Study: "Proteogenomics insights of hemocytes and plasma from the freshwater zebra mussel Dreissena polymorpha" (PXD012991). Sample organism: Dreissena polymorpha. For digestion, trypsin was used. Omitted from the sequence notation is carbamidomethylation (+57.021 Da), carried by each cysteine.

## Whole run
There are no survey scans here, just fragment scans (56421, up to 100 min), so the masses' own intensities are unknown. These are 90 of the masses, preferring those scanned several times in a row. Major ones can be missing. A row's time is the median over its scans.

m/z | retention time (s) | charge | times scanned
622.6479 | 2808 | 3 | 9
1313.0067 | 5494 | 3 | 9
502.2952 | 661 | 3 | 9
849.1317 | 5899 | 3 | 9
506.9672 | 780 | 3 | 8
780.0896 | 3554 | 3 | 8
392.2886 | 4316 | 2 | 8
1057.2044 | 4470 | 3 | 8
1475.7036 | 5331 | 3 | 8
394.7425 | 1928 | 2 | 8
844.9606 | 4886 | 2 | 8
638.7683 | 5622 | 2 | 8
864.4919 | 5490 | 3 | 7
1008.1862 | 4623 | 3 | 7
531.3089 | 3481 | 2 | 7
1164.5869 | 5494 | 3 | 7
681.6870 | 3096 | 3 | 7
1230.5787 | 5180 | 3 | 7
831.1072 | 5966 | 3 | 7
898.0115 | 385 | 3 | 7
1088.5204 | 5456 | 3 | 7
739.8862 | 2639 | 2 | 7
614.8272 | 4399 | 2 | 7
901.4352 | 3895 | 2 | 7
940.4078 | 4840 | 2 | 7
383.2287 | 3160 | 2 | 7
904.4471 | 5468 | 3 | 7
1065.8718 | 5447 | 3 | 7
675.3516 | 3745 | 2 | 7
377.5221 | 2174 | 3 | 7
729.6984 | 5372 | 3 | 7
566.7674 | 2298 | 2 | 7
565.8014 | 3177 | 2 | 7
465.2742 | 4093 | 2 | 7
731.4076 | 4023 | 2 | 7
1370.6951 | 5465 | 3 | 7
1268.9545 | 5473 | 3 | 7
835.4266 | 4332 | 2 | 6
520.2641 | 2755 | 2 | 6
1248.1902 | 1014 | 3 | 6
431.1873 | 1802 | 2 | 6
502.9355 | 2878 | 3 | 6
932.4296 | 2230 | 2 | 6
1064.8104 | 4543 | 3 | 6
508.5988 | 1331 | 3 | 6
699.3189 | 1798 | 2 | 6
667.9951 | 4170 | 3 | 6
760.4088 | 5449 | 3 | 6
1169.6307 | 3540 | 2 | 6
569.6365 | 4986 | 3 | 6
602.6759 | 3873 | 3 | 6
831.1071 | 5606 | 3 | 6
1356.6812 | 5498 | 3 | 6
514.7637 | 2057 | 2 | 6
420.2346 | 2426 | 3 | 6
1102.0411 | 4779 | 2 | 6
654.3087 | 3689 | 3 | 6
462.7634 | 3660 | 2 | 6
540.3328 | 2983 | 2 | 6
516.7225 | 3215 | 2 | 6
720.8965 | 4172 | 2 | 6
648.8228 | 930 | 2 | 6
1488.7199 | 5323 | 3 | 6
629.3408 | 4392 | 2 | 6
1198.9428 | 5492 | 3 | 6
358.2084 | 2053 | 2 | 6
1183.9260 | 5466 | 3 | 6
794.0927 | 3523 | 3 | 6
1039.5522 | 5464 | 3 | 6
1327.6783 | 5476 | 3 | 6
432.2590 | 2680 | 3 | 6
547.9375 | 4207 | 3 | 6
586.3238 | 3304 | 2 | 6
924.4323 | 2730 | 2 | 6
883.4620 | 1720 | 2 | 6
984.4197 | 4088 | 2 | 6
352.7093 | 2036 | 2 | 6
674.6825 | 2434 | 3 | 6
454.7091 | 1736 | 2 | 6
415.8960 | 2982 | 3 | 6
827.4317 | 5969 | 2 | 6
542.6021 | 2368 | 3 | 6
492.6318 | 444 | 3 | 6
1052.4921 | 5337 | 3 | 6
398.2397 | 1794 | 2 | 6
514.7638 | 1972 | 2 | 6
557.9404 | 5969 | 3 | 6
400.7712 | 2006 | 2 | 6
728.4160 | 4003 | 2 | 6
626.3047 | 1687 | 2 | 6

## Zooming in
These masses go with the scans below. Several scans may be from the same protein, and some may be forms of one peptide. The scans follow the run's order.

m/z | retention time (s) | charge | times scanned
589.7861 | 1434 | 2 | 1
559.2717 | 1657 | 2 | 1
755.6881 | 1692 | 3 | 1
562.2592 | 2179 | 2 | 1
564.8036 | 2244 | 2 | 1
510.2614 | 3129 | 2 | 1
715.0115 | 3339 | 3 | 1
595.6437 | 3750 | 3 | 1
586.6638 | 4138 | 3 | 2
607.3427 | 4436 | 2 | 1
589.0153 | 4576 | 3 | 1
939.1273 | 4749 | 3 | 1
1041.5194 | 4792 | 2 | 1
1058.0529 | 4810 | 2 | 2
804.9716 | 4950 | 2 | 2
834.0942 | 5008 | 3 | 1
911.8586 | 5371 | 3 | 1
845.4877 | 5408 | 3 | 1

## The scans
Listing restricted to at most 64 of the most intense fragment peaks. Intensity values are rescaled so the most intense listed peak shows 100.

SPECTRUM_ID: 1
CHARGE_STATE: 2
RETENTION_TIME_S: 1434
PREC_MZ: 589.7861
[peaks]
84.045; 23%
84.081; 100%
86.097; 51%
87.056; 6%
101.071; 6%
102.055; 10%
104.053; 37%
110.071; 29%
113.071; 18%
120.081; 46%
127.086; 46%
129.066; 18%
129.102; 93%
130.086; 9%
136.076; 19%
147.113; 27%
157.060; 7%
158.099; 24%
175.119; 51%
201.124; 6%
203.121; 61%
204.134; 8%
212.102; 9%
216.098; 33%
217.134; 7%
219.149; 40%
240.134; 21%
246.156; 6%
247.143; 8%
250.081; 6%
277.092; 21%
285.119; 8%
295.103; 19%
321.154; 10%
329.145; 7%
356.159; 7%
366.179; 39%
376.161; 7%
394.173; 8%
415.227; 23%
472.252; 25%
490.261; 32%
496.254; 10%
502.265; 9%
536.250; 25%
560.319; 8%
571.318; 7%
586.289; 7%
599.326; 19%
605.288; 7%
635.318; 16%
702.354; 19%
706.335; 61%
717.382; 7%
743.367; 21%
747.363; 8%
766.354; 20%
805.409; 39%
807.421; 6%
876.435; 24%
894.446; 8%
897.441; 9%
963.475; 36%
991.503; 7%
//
Fragment assignments: 84.045 immonium E-H2O | 87.056 immonium N | 102.055 immonium E | 175.119 y1 | 216.098 b2 | 285.119 b3-H2O | 356.159 b4-H2O | 472.252 y4-H2O | 490.261 y4 | 605.288 y5 | 706.335 y6 | 805.409 y7 | 876.435 y8 | 963.475 y9
Peptide call: TNSAVTDSVER (prob. 99%)
From: Uncharacterized protein (DPMN_178345, A0A9D4EBX0)

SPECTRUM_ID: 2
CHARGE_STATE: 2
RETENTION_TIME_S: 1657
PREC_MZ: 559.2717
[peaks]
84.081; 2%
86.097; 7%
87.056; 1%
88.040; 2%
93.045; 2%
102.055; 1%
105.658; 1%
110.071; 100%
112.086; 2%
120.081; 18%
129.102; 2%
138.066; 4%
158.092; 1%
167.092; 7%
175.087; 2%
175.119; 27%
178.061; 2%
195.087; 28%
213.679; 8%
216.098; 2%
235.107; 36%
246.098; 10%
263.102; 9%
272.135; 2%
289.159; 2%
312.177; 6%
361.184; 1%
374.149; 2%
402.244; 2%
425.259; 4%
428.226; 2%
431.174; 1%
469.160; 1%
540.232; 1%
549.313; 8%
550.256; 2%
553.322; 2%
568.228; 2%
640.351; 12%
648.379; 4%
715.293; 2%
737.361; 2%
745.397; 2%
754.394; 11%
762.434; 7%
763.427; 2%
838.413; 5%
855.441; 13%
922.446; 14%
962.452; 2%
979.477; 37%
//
Fragment assignments: 86.097 immonium L/I | 87.056 immonium N | 88.040 a1 | 110.071 immonium H | 112.086 immonium R-NH3 | 120.081 immonium F | 158.092 y1-NH3 | 175.119 y1 | 216.098 TN internal | 235.107 a2 | 263.102 b2 | 312.177 y2 | 425.259 y3 | 428.226 y7++ | 553.322 y4 | 640.351 y5 | 737.361 y6-NH3 | 754.394 y6 | 838.413 y7-NH3 | 855.441 y7
Peptide call: DFTNSQLHR (prob. 99%)
From: RRM domain-containing protein (DPMN_081978, A0A9D4BIB9)

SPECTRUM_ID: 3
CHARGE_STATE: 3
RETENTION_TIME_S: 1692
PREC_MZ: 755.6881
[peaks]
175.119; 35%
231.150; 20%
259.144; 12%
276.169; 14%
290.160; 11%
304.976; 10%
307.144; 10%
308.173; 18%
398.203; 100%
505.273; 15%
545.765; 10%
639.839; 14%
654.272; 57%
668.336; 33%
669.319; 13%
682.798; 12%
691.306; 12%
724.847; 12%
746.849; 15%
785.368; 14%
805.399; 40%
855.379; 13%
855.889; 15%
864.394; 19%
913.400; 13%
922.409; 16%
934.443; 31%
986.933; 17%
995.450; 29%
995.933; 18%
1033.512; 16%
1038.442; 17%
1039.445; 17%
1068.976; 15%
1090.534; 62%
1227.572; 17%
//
Fragment assignments: 175.119 y1 | 259.144 b2-NH3 | 276.169 b2 | 505.273 y4 | 545.765 y9++ | 668.336 y5 | 785.368 y14++ | 805.399 y6 | 855.379 y16-H2O++ | 855.889 y16-NH3++ | 864.394 y16++ | 913.400 y17-NH3++ | 934.443 y7 | 986.933 b18-NH3++ | 995.450 b18++ | 1033.512 y8 | 1068.976 y19++ | 1090.534 y9 | 1227.572 y10
Peptide call: KFFDGTGGNNHGVEHYQTTR (prob. 99%)
From: ubiquitinyl hydrolase 1 (DPMN_125927, A0A9D4GZ72)

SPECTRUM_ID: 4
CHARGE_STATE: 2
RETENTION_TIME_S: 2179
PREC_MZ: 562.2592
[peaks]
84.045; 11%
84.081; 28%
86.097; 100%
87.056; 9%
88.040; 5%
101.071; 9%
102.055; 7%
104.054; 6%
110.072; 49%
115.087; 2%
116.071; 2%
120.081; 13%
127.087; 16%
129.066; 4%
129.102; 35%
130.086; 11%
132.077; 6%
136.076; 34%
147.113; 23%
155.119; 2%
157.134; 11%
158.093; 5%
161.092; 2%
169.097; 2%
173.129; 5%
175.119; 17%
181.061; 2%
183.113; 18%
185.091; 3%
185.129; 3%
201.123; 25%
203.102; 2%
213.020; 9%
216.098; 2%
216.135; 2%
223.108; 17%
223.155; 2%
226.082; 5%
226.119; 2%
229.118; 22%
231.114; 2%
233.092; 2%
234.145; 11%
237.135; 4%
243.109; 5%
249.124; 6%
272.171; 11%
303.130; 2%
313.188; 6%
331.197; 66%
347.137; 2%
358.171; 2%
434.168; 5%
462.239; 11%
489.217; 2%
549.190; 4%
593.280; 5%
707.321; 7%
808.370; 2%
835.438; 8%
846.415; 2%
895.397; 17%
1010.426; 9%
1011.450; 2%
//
Fragment assignments: 84.081 immonium K-NH3 | 86.097 immonium L/I | 87.056 immonium N | 88.040 immonium D | 104.054 immonium M | 129.102 y1-H2O | 130.086 y1-NH3 | 147.113 y1 | 185.091 PS internal | 201.123 a2 | 216.098 TN internal | 216.135 y2-H2O | 229.118 b2 | 234.145 y2 | 303.130 STN internal | 313.188 y3-H2O | 331.197 y3 | 347.137 TNM internal | 434.168 STNM internal | 462.239 y4 | 593.280 y5 | 707.321 y6 | 808.370 y7 | 895.397 y8 | 1010.426 y9
Peptide call: LDSTNMMPSK (prob. 99%)
From: RRM domain-containing protein (DPMN_081978, A0A9D4BIB9)

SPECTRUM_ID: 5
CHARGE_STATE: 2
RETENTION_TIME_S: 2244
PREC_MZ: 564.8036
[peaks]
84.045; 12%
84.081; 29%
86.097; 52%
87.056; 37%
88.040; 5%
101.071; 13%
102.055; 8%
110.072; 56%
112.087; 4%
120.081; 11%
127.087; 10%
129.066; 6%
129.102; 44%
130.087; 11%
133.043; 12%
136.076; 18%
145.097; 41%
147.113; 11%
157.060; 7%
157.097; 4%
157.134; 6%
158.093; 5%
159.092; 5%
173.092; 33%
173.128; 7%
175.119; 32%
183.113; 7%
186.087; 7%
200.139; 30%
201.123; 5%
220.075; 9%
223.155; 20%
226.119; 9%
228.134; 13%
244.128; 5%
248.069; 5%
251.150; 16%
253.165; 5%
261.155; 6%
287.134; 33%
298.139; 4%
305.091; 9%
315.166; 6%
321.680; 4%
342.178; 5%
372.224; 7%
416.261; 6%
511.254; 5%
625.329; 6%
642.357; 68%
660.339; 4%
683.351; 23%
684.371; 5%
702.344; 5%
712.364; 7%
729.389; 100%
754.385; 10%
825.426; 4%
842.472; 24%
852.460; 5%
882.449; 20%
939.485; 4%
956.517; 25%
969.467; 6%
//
Fragment assignments: 84.045 immonium E-H2O | 86.097 immonium L/I | 87.056 immonium N | 101.071 immonium Q | 102.055 immonium E | 112.087 immonium R-NH3 | 145.097 a2 | 158.093 y1-NH3 | 173.092 b2 | 173.128 IS-CO internal | 175.119 y1 | 183.113 IS-H2O internal | 186.087 AN internal | 200.139 NI-CO internal | 201.123 IS internal | 228.134 NI internal | 287.134 b3 | 315.166 NIS internal | 321.680 y5++ | 416.261 y3 | 625.329 y5-NH3 | 642.357 y5 | 712.364 y6-NH3 | 729.389 y6 | 842.472 y7 | 939.485 y8-NH3 | 956.517 y8
Peptide call: TANISPEQLR (prob. 99%)
From: arginine--tRNA ligase (DPMN_108006, A0A9D4QKG4)

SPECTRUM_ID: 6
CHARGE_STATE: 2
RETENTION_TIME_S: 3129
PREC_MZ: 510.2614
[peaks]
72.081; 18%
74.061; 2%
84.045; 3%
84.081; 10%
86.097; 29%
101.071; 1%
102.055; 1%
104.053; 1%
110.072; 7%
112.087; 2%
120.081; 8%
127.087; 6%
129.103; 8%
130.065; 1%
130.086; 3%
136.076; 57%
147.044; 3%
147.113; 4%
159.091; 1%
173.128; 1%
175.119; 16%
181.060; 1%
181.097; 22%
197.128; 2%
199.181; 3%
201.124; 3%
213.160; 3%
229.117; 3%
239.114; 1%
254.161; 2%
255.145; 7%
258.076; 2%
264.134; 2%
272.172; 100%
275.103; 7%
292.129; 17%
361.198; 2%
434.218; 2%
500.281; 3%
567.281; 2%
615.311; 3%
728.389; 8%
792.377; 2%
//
Fragment assignments: 84.045 immonium Q-NH3 | 86.097 immonium L/I | 101.071 immonium Q | 112.087 immonium R-NH3 | 136.076 immonium Y | 175.119 y1 | 201.124 ID-CO internal | 229.117 ID internal | 254.161 y2-H2O | 255.145 y2-NH3 | 264.134 a2 | 272.172 y2 | 275.103 b2-NH3 | 292.129 b2 | 500.281 y4 | 615.311 y5 | 728.389 y6
Peptide call: YQIDLDPR (prob. 99%)
From: non-specific serine/threonine protein kinase (DPMN_177961, A0A9D4EC00)

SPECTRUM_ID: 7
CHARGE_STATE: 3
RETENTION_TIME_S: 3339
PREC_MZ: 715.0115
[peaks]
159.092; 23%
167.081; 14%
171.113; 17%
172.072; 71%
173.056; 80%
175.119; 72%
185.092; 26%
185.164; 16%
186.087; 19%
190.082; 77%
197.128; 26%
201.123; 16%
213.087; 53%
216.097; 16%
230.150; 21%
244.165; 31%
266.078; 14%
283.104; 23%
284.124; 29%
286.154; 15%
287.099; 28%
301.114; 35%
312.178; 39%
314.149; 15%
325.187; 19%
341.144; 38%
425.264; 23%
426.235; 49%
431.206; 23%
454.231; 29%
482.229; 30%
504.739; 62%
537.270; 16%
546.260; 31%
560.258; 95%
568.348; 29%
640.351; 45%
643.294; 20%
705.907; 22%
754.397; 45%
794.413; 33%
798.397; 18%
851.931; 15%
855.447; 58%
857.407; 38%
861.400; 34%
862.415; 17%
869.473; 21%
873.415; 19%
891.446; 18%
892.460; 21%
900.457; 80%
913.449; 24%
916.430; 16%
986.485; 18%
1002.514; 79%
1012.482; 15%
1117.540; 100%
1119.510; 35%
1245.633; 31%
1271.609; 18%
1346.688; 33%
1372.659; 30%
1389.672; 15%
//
Fragment assignments: none made
Peptide call: no confident match

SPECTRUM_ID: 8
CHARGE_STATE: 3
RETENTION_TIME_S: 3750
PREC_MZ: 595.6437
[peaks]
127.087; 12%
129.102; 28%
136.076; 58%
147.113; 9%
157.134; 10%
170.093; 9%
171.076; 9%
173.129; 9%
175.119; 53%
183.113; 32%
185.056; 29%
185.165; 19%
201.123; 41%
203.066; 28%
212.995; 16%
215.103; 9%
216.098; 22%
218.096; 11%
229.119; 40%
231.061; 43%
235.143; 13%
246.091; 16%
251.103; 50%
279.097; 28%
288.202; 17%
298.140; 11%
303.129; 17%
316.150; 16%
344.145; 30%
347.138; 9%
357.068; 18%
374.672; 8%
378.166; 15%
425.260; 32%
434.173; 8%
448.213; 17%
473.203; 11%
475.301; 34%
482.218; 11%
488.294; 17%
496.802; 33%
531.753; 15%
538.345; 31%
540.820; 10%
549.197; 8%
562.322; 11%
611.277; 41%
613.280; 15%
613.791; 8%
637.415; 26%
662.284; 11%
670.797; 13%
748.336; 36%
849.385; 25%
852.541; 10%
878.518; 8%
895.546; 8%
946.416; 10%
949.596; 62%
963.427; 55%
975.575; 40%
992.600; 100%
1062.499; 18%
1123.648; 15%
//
Relative to scan 4, the neutral mass is about 661.41 Da heavier. Recurring here: that scan's b2. Shifted by that mass: scan 4's y2 to 895.546 (y7 here), y3 to 992.600 (y8 here), y4 to 1123.648 (y9 here).
Fragment assignments: 175.119 y1 | 201.123 a2 | 229.119 b2 | 288.202 y2 | 298.140 b3-H2O | 303.129 STN internal | 316.150 b3 | 347.138 TNM internal | 425.260 y3 | 434.173 STNM internal | 488.294 y8-NH3++ | 496.802 y8++ | 538.345 y4 | 562.322 y9++ | 637.415 y5 | 662.284 b6 | 878.518 y7-NH3 | 895.546 y7 | 975.575 y8-NH3 | 992.600 y8 | 1123.648 y9
Peptide call: LDSTNMMPSK[+43.0058]VIHLR (prob. 90%)
From: RRM domain-containing protein (DPMN_081978, A0A9D4BIB9)

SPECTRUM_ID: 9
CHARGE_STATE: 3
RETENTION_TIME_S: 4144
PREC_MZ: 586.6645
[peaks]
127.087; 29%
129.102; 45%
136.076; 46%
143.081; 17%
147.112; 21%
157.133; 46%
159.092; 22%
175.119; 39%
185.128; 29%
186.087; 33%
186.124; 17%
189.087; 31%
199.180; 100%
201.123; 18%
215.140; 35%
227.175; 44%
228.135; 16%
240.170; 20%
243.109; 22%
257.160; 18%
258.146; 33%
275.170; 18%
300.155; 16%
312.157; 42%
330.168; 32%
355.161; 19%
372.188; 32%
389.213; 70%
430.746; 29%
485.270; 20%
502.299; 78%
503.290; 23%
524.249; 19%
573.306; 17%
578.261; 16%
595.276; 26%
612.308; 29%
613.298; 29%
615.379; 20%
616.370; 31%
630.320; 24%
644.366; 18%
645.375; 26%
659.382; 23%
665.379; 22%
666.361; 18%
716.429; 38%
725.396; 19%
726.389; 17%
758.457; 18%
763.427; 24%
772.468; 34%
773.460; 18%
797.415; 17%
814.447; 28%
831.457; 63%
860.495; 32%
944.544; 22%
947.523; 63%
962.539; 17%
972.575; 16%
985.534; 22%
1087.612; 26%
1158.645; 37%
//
Fragment assignments: 175.119 y1 | 189.087 b2 | 659.382 y5 | 772.468 y6 | 972.575 y8 | 1087.612 y9 | 1158.645 y10
Peptide call: STGQIIADSILNLKER (prob. 90%)
From: Histone deacetylase 11 (DPMN_118166, A0A9D4GFY1)

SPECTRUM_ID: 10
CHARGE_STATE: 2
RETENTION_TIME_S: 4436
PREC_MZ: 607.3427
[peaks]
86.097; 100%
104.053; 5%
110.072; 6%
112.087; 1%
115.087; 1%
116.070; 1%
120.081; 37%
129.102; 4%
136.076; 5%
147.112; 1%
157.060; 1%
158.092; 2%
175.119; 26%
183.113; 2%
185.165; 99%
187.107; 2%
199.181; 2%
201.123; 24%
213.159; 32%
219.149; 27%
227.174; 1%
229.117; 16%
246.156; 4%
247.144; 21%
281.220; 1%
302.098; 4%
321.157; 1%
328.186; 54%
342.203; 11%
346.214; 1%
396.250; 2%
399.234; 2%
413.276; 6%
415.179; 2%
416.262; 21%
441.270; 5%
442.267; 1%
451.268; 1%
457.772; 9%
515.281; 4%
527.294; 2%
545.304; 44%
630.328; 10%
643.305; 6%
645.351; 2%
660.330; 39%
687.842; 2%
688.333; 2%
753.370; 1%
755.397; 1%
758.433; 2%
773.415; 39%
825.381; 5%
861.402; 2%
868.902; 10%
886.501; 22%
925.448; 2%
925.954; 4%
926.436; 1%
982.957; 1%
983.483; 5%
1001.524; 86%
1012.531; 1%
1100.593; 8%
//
Fragment assignments: 86.097 immonium L/I | 112.087 immonium R-NH3 | 158.092 y1-NH3 | 175.119 y1 | 185.165 a2 | 199.181 LL-CO internal | 201.123 DL-CO internal | 213.159 b2 | 227.174 LL internal | 229.117 DL internal | 246.156 y2 | 302.098 DEG internal | 328.186 b3 | 342.203 DLL internal | 399.234 y4-NH3 | 413.276 a4 | 415.179 LDEG internal | 416.262 y4 | 441.270 b4 | 527.294 y5-H2O | 545.304 y5 | 643.305 y6-NH3 | 660.330 y6 | 755.397 y7-H2O | 773.415 y7 | 886.501 y8 | 1001.524 y9 | 1100.593 y10
Peptide call: LVDLLDEGLAR (prob. 99%)
From: arginine--tRNA ligase (DPMN_108006, A0A9D4QKG4)

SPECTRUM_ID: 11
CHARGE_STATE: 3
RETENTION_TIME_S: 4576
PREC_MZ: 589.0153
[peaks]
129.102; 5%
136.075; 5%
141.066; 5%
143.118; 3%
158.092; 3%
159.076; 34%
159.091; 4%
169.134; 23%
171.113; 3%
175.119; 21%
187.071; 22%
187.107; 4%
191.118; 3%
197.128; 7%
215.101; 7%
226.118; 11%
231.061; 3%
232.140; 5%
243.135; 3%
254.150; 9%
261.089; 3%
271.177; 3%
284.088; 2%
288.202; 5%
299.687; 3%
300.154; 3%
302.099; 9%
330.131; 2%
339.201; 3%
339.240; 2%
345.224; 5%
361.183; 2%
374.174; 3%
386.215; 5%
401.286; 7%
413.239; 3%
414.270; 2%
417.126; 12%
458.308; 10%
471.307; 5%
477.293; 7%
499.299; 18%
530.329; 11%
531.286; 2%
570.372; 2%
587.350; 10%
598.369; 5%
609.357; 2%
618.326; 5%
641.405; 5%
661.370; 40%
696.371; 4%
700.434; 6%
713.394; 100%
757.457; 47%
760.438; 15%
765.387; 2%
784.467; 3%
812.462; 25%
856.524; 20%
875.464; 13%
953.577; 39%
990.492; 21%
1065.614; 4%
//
Fragment assignments: 141.066 TG-H2O internal | 143.118 GL-CO internal | 158.092 b3++ | 159.076 TG internal | 169.134 VP-CO internal | 171.113 GL internal | 175.119 y1 | 187.107 VD-CO internal | 197.128 VP internal | 215.101 VD internal | 232.140 y2 | 243.135 LE internal | 254.150 PVG internal | 299.687 b6++ | 300.154 GLE internal | 345.224 y3 | 386.215 b4 | 413.239 GLEL internal | 458.308 y4 | 471.307 a5 | 477.293 y9++ | 499.299 b5 | 570.372 a6 | 587.350 y5 | 598.369 b6 | 609.357 PVGLEL internal | 696.371 b7-NH3 | 700.434 y6 | 713.394 b7 | 757.457 y7 | 784.467 a8 | 812.462 b8 | 856.524 y8 | 953.577 y9 | 1065.614 b11
Peptide call: RTGAIVDVPVGLELLGR (prob. 99%)
From: ATPase F1/V1/A1 complex alpha/beta subunit N-terminal domain-containing protein (DPMN_112924, A0A9D4KHA9)

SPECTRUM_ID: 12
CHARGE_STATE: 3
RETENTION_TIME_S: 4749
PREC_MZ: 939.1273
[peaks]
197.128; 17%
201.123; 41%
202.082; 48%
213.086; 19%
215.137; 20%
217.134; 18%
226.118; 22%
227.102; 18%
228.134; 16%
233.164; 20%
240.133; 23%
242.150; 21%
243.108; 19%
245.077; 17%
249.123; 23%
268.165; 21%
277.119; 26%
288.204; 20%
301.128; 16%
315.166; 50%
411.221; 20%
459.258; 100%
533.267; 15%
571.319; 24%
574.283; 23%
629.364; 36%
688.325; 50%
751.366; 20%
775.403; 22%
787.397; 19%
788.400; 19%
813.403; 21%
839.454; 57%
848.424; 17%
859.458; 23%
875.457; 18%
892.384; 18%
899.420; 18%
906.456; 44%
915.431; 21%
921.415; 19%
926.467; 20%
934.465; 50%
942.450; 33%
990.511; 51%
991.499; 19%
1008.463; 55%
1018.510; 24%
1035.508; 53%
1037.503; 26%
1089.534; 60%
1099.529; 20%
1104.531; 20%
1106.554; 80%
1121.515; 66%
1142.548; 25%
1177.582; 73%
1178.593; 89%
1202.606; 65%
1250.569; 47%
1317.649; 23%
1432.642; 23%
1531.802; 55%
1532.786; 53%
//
Fragment assignments: 228.134 GVA internal | 240.133 b2-NH3 | 242.150 VAA internal | 411.221 y3 | 574.283 y4 | 688.325 y5 | 787.397 y6 | 788.400 y6 isotope | 934.465 y7 | 1035.508 y8 | 1089.534 b9-NH3 | 1106.554 b9 | 1177.582 y10 | 1178.593 y10 isotope
Peptide call: QKNQAFLEFEDEGVAATFVNYYTK picked at isotope +3 (prob. 75%) / QKN[+0.9840]QAFLEFEDEGVAATFVNYYTK picked at isotope +2 (prob. 10%)
Either deamidation, or the instrument picked a heavier isotope.
From: RRM domain-containing protein (DPMN_081978, A0A9D4BIB9)

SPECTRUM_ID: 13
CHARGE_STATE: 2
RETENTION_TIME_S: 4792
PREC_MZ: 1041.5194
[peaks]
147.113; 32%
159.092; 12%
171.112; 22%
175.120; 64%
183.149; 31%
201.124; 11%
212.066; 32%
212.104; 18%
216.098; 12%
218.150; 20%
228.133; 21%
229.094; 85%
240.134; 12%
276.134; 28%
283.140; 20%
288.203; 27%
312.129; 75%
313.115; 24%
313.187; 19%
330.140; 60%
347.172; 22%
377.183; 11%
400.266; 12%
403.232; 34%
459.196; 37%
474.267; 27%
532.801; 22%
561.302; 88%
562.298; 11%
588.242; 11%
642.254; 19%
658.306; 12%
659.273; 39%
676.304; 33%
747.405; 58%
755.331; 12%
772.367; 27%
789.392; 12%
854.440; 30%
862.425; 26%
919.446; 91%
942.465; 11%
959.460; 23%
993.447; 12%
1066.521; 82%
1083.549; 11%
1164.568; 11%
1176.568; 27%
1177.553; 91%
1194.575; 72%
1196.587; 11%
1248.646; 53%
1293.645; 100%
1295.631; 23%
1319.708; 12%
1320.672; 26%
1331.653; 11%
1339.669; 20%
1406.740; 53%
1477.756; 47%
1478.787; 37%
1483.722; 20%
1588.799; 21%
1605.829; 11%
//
Fragment assignments: 147.113 y1 | 201.124 y2-NH3 | 212.066 b2-NH3 | 216.098 NT internal | 218.150 y2 | 228.133 VQ internal | 229.094 b2 | 276.134 FQ internal | 312.129 b3-H2O | 313.115 b3-NH3 | 313.187 QAL internal | 330.140 b3 | 347.172 FQA internal | 377.183 TFQ internal | 403.232 y4 | 459.196 b4-H2O | 474.267 y5 | 561.302 y6 | 588.242 b5-NH3 | 658.306 b6-H2O | 659.273 b6-NH3 | 676.304 b6 | 747.405 y8 | 772.367 b7-NH3 | 789.392 b7 | 862.425 y9 | 919.446 y10 | 1066.521 y11 | 1176.568 y12-H2O | 1177.553 y12-NH3 | 1194.575 y12 | 1293.645 y13 | 1406.740 y14 | 1477.756 y15 | 1588.799 y16-NH3 | 1605.829 y16
Peptide call: NNTFQALVQFGDSVSANAAK (prob. 99%)
From: RRM domain-containing protein (DPMN_081978, A0A9D4BIB9)

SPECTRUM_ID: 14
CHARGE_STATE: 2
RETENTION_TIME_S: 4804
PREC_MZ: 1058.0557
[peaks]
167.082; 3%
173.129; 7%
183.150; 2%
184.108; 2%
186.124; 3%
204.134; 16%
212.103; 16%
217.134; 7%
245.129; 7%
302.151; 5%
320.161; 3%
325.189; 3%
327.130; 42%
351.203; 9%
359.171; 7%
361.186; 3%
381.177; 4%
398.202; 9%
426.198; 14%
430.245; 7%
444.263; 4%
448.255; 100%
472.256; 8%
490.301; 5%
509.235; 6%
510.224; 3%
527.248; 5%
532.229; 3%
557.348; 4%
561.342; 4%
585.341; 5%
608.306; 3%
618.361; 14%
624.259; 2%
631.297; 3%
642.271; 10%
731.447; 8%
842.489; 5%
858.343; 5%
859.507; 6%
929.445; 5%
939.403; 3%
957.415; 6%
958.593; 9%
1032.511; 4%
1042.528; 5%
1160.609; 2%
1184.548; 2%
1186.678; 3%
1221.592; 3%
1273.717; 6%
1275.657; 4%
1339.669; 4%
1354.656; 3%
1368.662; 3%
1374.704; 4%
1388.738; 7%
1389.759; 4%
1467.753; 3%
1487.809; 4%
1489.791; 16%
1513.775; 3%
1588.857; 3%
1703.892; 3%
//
Fragment assignments: 173.129 a2 | 184.108 PN-CO internal | 186.124 y2-H2O | 204.134 y2 | 212.103 PN internal | 217.134 PF-CO internal | 245.129 PF internal | 302.151 PFG internal | 325.189 LPN internal | 327.130 PND internal | 351.203 y3 | 426.198 PNDV internal | 430.245 y4-H2O | 448.255 y4 | 509.235 b5-H2O | 510.224 b5-NH3 | 527.248 b5 | 561.342 y5 | 585.341 y11-NH3++ | 608.306 b6-H2O | 618.361 y6 | 642.271 PNDVTD internal | 731.447 y7 | 842.489 y8-NH3 | 859.507 y8 | 1186.678 y11 | 1273.717 y12 | 1388.738 y13 | 1489.791 y14 | 1588.857 y15 | 1703.892 y16
Peptide call: SLPNDVTDSEVVQLGIPFGK (prob. 99%)
From: RRM domain-containing protein (DPMN_081978, A0A9D4BIB9)

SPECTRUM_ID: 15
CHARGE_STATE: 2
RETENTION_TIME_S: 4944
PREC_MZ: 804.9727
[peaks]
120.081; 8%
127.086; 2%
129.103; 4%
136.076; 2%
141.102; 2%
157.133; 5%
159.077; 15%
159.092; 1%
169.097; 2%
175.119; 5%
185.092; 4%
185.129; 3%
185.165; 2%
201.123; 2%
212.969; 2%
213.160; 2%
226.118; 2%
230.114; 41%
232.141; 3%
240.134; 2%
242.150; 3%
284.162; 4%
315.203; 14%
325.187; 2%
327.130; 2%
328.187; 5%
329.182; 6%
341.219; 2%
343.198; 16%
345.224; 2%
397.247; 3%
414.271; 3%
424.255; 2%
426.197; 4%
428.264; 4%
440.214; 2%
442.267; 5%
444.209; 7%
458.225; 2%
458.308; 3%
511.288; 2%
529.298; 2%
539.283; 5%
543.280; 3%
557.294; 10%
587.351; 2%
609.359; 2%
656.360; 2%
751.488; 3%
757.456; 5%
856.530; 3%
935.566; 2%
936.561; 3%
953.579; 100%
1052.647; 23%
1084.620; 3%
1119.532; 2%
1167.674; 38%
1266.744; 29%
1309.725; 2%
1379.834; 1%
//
Against scan 11, this peptide measures about 156.09 Da lighter. Shared peaks include that scan's y1, y2, y3, y4, y5, y7, y8 and y9. Moved by the same mass: scan 11's b4 to 230.114 (b3 here), b5 to 343.198 (b4 here), b6 to 442.267 (b5 here), b7 to 557.294 (b6 here), b8 to 656.360 (b7 here).
Fragment assignments: 157.133 AI-CO internal | 159.077 b2 | 175.119 y1 | 185.129 AI internal | 185.165 IV-CO internal | 213.160 IV internal | 230.114 b3 | 232.141 y2 | 242.150 GAI internal | 315.203 a4 | 325.187 b4-H2O | 328.187 IVD internal | 341.219 GAIV internal | 343.198 b4 | 345.224 y3 | 414.271 a5 | 424.255 b5-H2O | 442.267 b5 | 458.308 y4 | 529.298 a6 | 539.283 b6-H2O | 557.294 b6 | 587.351 y5 | 609.359 PVGLEL internal | 656.360 b7 | 757.456 y7 | 856.530 y8 | 935.566 y9-H2O | 936.561 y9-NH3 | 953.579 y9 | 1052.647 y10 | 1167.674 y11 | 1266.744 y12 | 1379.834 y13
Peptide call: TGAIVDVPVGLELLGR (prob. 99%)
From: ATPase F1/V1/A1 complex alpha/beta subunit N-terminal domain-containing protein (DPMN_112924, A0A9D4KHA9)
Likely co-fragmented peptide: IWPQGEFPLIPVGR [z=2] - 428.264 y4 | 751.488 y7 | 1084.620 y10 | 1309.725 y12

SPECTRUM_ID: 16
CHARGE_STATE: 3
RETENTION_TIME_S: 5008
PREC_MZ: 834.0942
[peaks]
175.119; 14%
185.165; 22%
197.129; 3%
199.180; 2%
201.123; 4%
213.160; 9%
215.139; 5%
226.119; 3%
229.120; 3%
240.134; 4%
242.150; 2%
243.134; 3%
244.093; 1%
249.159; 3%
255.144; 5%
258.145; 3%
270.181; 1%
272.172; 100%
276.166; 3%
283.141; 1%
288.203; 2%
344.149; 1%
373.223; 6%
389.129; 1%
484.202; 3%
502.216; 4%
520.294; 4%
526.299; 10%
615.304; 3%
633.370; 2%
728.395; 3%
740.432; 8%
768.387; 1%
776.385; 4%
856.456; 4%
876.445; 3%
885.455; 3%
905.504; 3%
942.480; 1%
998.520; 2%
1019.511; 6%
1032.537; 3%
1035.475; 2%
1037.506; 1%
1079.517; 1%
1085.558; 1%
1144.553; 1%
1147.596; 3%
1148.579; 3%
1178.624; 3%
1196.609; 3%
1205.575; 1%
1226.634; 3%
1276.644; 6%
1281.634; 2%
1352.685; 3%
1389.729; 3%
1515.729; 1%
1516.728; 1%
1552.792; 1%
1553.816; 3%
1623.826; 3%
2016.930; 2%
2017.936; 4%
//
Relative to scan 6, the neutral mass is about 1480.75 Da heavier. Recurring here: that scan's y1, y2, y5 and y6.
Fragment assignments: 175.119 y1 | 185.165 a2 | 201.123 DL-CO internal | 213.160 b2 | 215.139 IE-CO internal | 229.120 DL internal | 240.134 EK-H2O internal | 242.150 QI internal | 243.134 IE internal | 255.144 y2-NH3 | 258.145 EK internal | 270.181 b3 | 272.172 y2 | 389.129 GTDD internal | 615.304 y5 | 728.395 y6 | 768.387 y12-NH3++ | 856.456 y7 | 885.455 y14-NH3++ | 1019.511 y8 | 1144.553 y19++ | 1147.596 y9 | 1276.644 y10 | 1389.729 y11 | 1552.792 y12 | 1623.826 y13
Peptide call: VLGTDDLYAYIEKYQIDLDPR (prob. 99%)
From: non-specific serine/threonine protein kinase (DPMN_177961, A0A9D4EC00)

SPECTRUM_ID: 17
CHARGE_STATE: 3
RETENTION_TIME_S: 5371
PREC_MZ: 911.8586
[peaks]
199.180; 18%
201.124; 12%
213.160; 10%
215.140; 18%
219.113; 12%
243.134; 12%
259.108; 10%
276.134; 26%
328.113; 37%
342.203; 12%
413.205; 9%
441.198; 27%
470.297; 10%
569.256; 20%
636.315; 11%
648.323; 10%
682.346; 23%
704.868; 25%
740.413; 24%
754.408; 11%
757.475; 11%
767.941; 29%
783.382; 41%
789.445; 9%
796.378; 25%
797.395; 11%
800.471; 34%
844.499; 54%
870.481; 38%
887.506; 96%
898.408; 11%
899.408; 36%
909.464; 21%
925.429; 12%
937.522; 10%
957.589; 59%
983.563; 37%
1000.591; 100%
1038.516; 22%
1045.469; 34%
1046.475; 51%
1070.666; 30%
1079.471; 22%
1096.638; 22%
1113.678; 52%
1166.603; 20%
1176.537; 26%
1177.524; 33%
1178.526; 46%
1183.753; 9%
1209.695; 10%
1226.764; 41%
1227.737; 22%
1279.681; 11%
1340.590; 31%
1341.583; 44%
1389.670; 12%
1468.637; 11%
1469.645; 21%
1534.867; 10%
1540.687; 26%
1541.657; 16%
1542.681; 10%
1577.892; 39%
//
Fragment assignments: 328.113 PDD internal | 342.203 LEV internal | 413.205 a4 | 441.198 b4 | 470.297 KLEV internal | 569.256 PDDIQ internal | 682.346 b6 | 704.868 b12++ | 754.408 b13++ | 796.378 b7 | 800.471 y6 | 870.481 y7-NH3 | 887.506 y7 | 909.464 b8 | 983.563 y8-NH3 | 1000.591 y8 | 1038.516 b9 | 1096.638 y9-NH3 | 1113.678 y9 | 1166.603 b10 | 1226.764 y10 | 1279.681 b11
Peptide call: IPDDIQNLEKLEVLILSNNLLK[+43.0058]R (prob. 90%)
From: Protein Sur-8 homolog (DPMN_000923, A0A9D4RSK7)

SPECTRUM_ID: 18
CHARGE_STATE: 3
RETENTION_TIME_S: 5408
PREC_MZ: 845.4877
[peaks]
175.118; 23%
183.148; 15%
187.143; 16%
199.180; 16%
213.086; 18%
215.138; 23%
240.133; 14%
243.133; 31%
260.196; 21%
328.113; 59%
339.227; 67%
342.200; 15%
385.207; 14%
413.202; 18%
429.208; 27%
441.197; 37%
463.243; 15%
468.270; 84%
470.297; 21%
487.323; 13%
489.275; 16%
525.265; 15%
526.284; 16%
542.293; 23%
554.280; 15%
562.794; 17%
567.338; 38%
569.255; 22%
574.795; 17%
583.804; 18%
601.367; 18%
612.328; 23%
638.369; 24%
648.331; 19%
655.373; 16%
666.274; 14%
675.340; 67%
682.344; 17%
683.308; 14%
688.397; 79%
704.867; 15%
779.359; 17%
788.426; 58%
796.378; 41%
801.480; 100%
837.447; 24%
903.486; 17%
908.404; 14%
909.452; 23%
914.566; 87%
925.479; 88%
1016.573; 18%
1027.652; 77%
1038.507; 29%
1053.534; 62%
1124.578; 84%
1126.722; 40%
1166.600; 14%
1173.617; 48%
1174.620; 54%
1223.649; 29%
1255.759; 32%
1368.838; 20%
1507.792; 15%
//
Compared with scan 17, this peptide measures about 199.11 Da lighter. The peaks in common include that scan's b4, b6, b7, b9, b10 and b12++. Shifted by that mass: scan 17's y6 to 601.367 (y5 here), y7 to 688.397 (y6 here), y8 to 801.480 (y7 here), y9 to 914.566 (y8 here), y10 to 1027.652 (y9 here).
Fragment assignments: 183.148 a2 | 187.143 y3++ | 260.196 y2 | 328.113 PDD internal | 342.200 LEV internal | 413.202 a4 | 429.208 LSNN internal | 441.197 b4 | 470.297 y4-NH3 | 487.323 y4 | 526.284 a5 | 554.280 b5 | 569.255 PDDIQ internal | 574.795 b10-H2O++ | 583.804 b10++ | 601.367 y5 | 682.344 b6 | 688.397 y6 | 704.867 b12++ | 779.359 b7-NH3 | 796.378 b7 | 801.480 y7 | 914.566 y8 | 1027.652 y9 | 1038.507 b9 | 1126.722 y10 | 1166.600 b10 | 1255.759 y11 | 1368.838 y12 | 1507.792 b13
Peptide call: IPDDIQNLEKLEVLILSNNLLK (prob. 98%)
From: Protein Sur-8 homolog (DPMN_000923, A0A9D4RSK7)

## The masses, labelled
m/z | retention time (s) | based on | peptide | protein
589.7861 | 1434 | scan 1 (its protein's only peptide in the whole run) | TNSAVTDSVER | Uncharacterized protein (A0A9D4EBX0) (rests on one peptide)
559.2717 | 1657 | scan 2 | DFTNSQLHR | RRM domain-containing protein (A0A9D4BIB9)
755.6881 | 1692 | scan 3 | KFFDGTGGNNHGVEHYQTTR | ubiquitinyl hydrolase 1 (A0A9D4GZ72)
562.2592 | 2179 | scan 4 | LDSTNMMPSK | RRM domain-containing protein (A0A9D4BIB9)
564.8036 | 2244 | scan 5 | TANISPEQLR | arginine--tRNA ligase (A0A9D4QKG4)
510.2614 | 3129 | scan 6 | YQIDLDPR | non-specific serine/threonine protein kinase (A0A9D4EC00)
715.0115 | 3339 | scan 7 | no label | -
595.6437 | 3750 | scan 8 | LDSTNMMPSK[+43.0058]VIHLR | RRM domain-containing protein (A0A9D4BIB9)
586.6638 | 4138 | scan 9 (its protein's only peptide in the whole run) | STGQIIADSILNLKER | Histone deacetylase 11 (A0A9D4GFY1) (rests on one peptide)
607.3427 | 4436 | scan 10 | LVDLLDEGLAR | arginine--tRNA ligase (A0A9D4QKG4)
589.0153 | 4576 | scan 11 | RTGAIVDVPVGLELLGR | ATPase F1/V1/A1 complex alpha/beta subunit N-terminal domain-containing protein (A0A9D4KHA9)
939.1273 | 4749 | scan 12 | QKNQAFLEFEDEGVAATFVNYYTK picked at isotope +3 (uncertain) | RRM domain-containing protein (A0A9D4BIB9)
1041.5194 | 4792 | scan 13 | NNTFQALVQFGDSVSANAAK | RRM domain-containing protein (A0A9D4BIB9)
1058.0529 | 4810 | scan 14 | SLPNDVTDSEVVQLGIPFGK | RRM domain-containing protein (A0A9D4BIB9)
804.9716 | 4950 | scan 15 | TGAIVDVPVGLELLGR | ATPase F1/V1/A1 complex alpha/beta subunit N-terminal domain-containing protein (A0A9D4KHA9)
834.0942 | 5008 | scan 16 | VLGTDDLYAYIEKYQIDLDPR | non-specific serine/threonine protein kinase (A0A9D4EC00)
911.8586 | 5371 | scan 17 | IPDDIQNLEKLEVLILSNNLLK[+43.0058]R | Protein Sur-8 homolog (A0A9D4RSK7)
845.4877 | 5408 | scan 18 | IPDDIQNLEKLEVLILSNNLLK | Protein Sur-8 homolog (A0A9D4RSK7)

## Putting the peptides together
- Scans 2, 4, 8, 12, 13 and 14: 6 peptides of RRM domain-containing protein (DPMN_081978, A0A9D4BIB9). These scans cover residues 110-144, 153-176, 269-288 and 546-554 of its 647 residues.
- Scans 5 and 10: 2 peptides of arginine--tRNA ligase (DPMN_108006, A0A9D4QKG4). These scans cover residues 521-531 and 606-615 of its 719 residues.
- Scans 6 and 16: 2 peptides of non-specific serine/threonine protein kinase (DPMN_177961, A0A9D4EC00). These scans cover residues 191-211 of its 302 residues.
- Scans 11 and 15: 2 peptides of ATPase F1/V1/A1 complex alpha/beta subunit N-terminal domain-containing protein (DPMN_112924, A0A9D4KHA9). These scans cover residues 29-45 of its 68 residues.
- Scans 17 and 18: 2 peptides of Protein Sur-8 homolog (DPMN_000923, A0A9D4RSK7). These scans cover residues 451-473 of its 525 residues.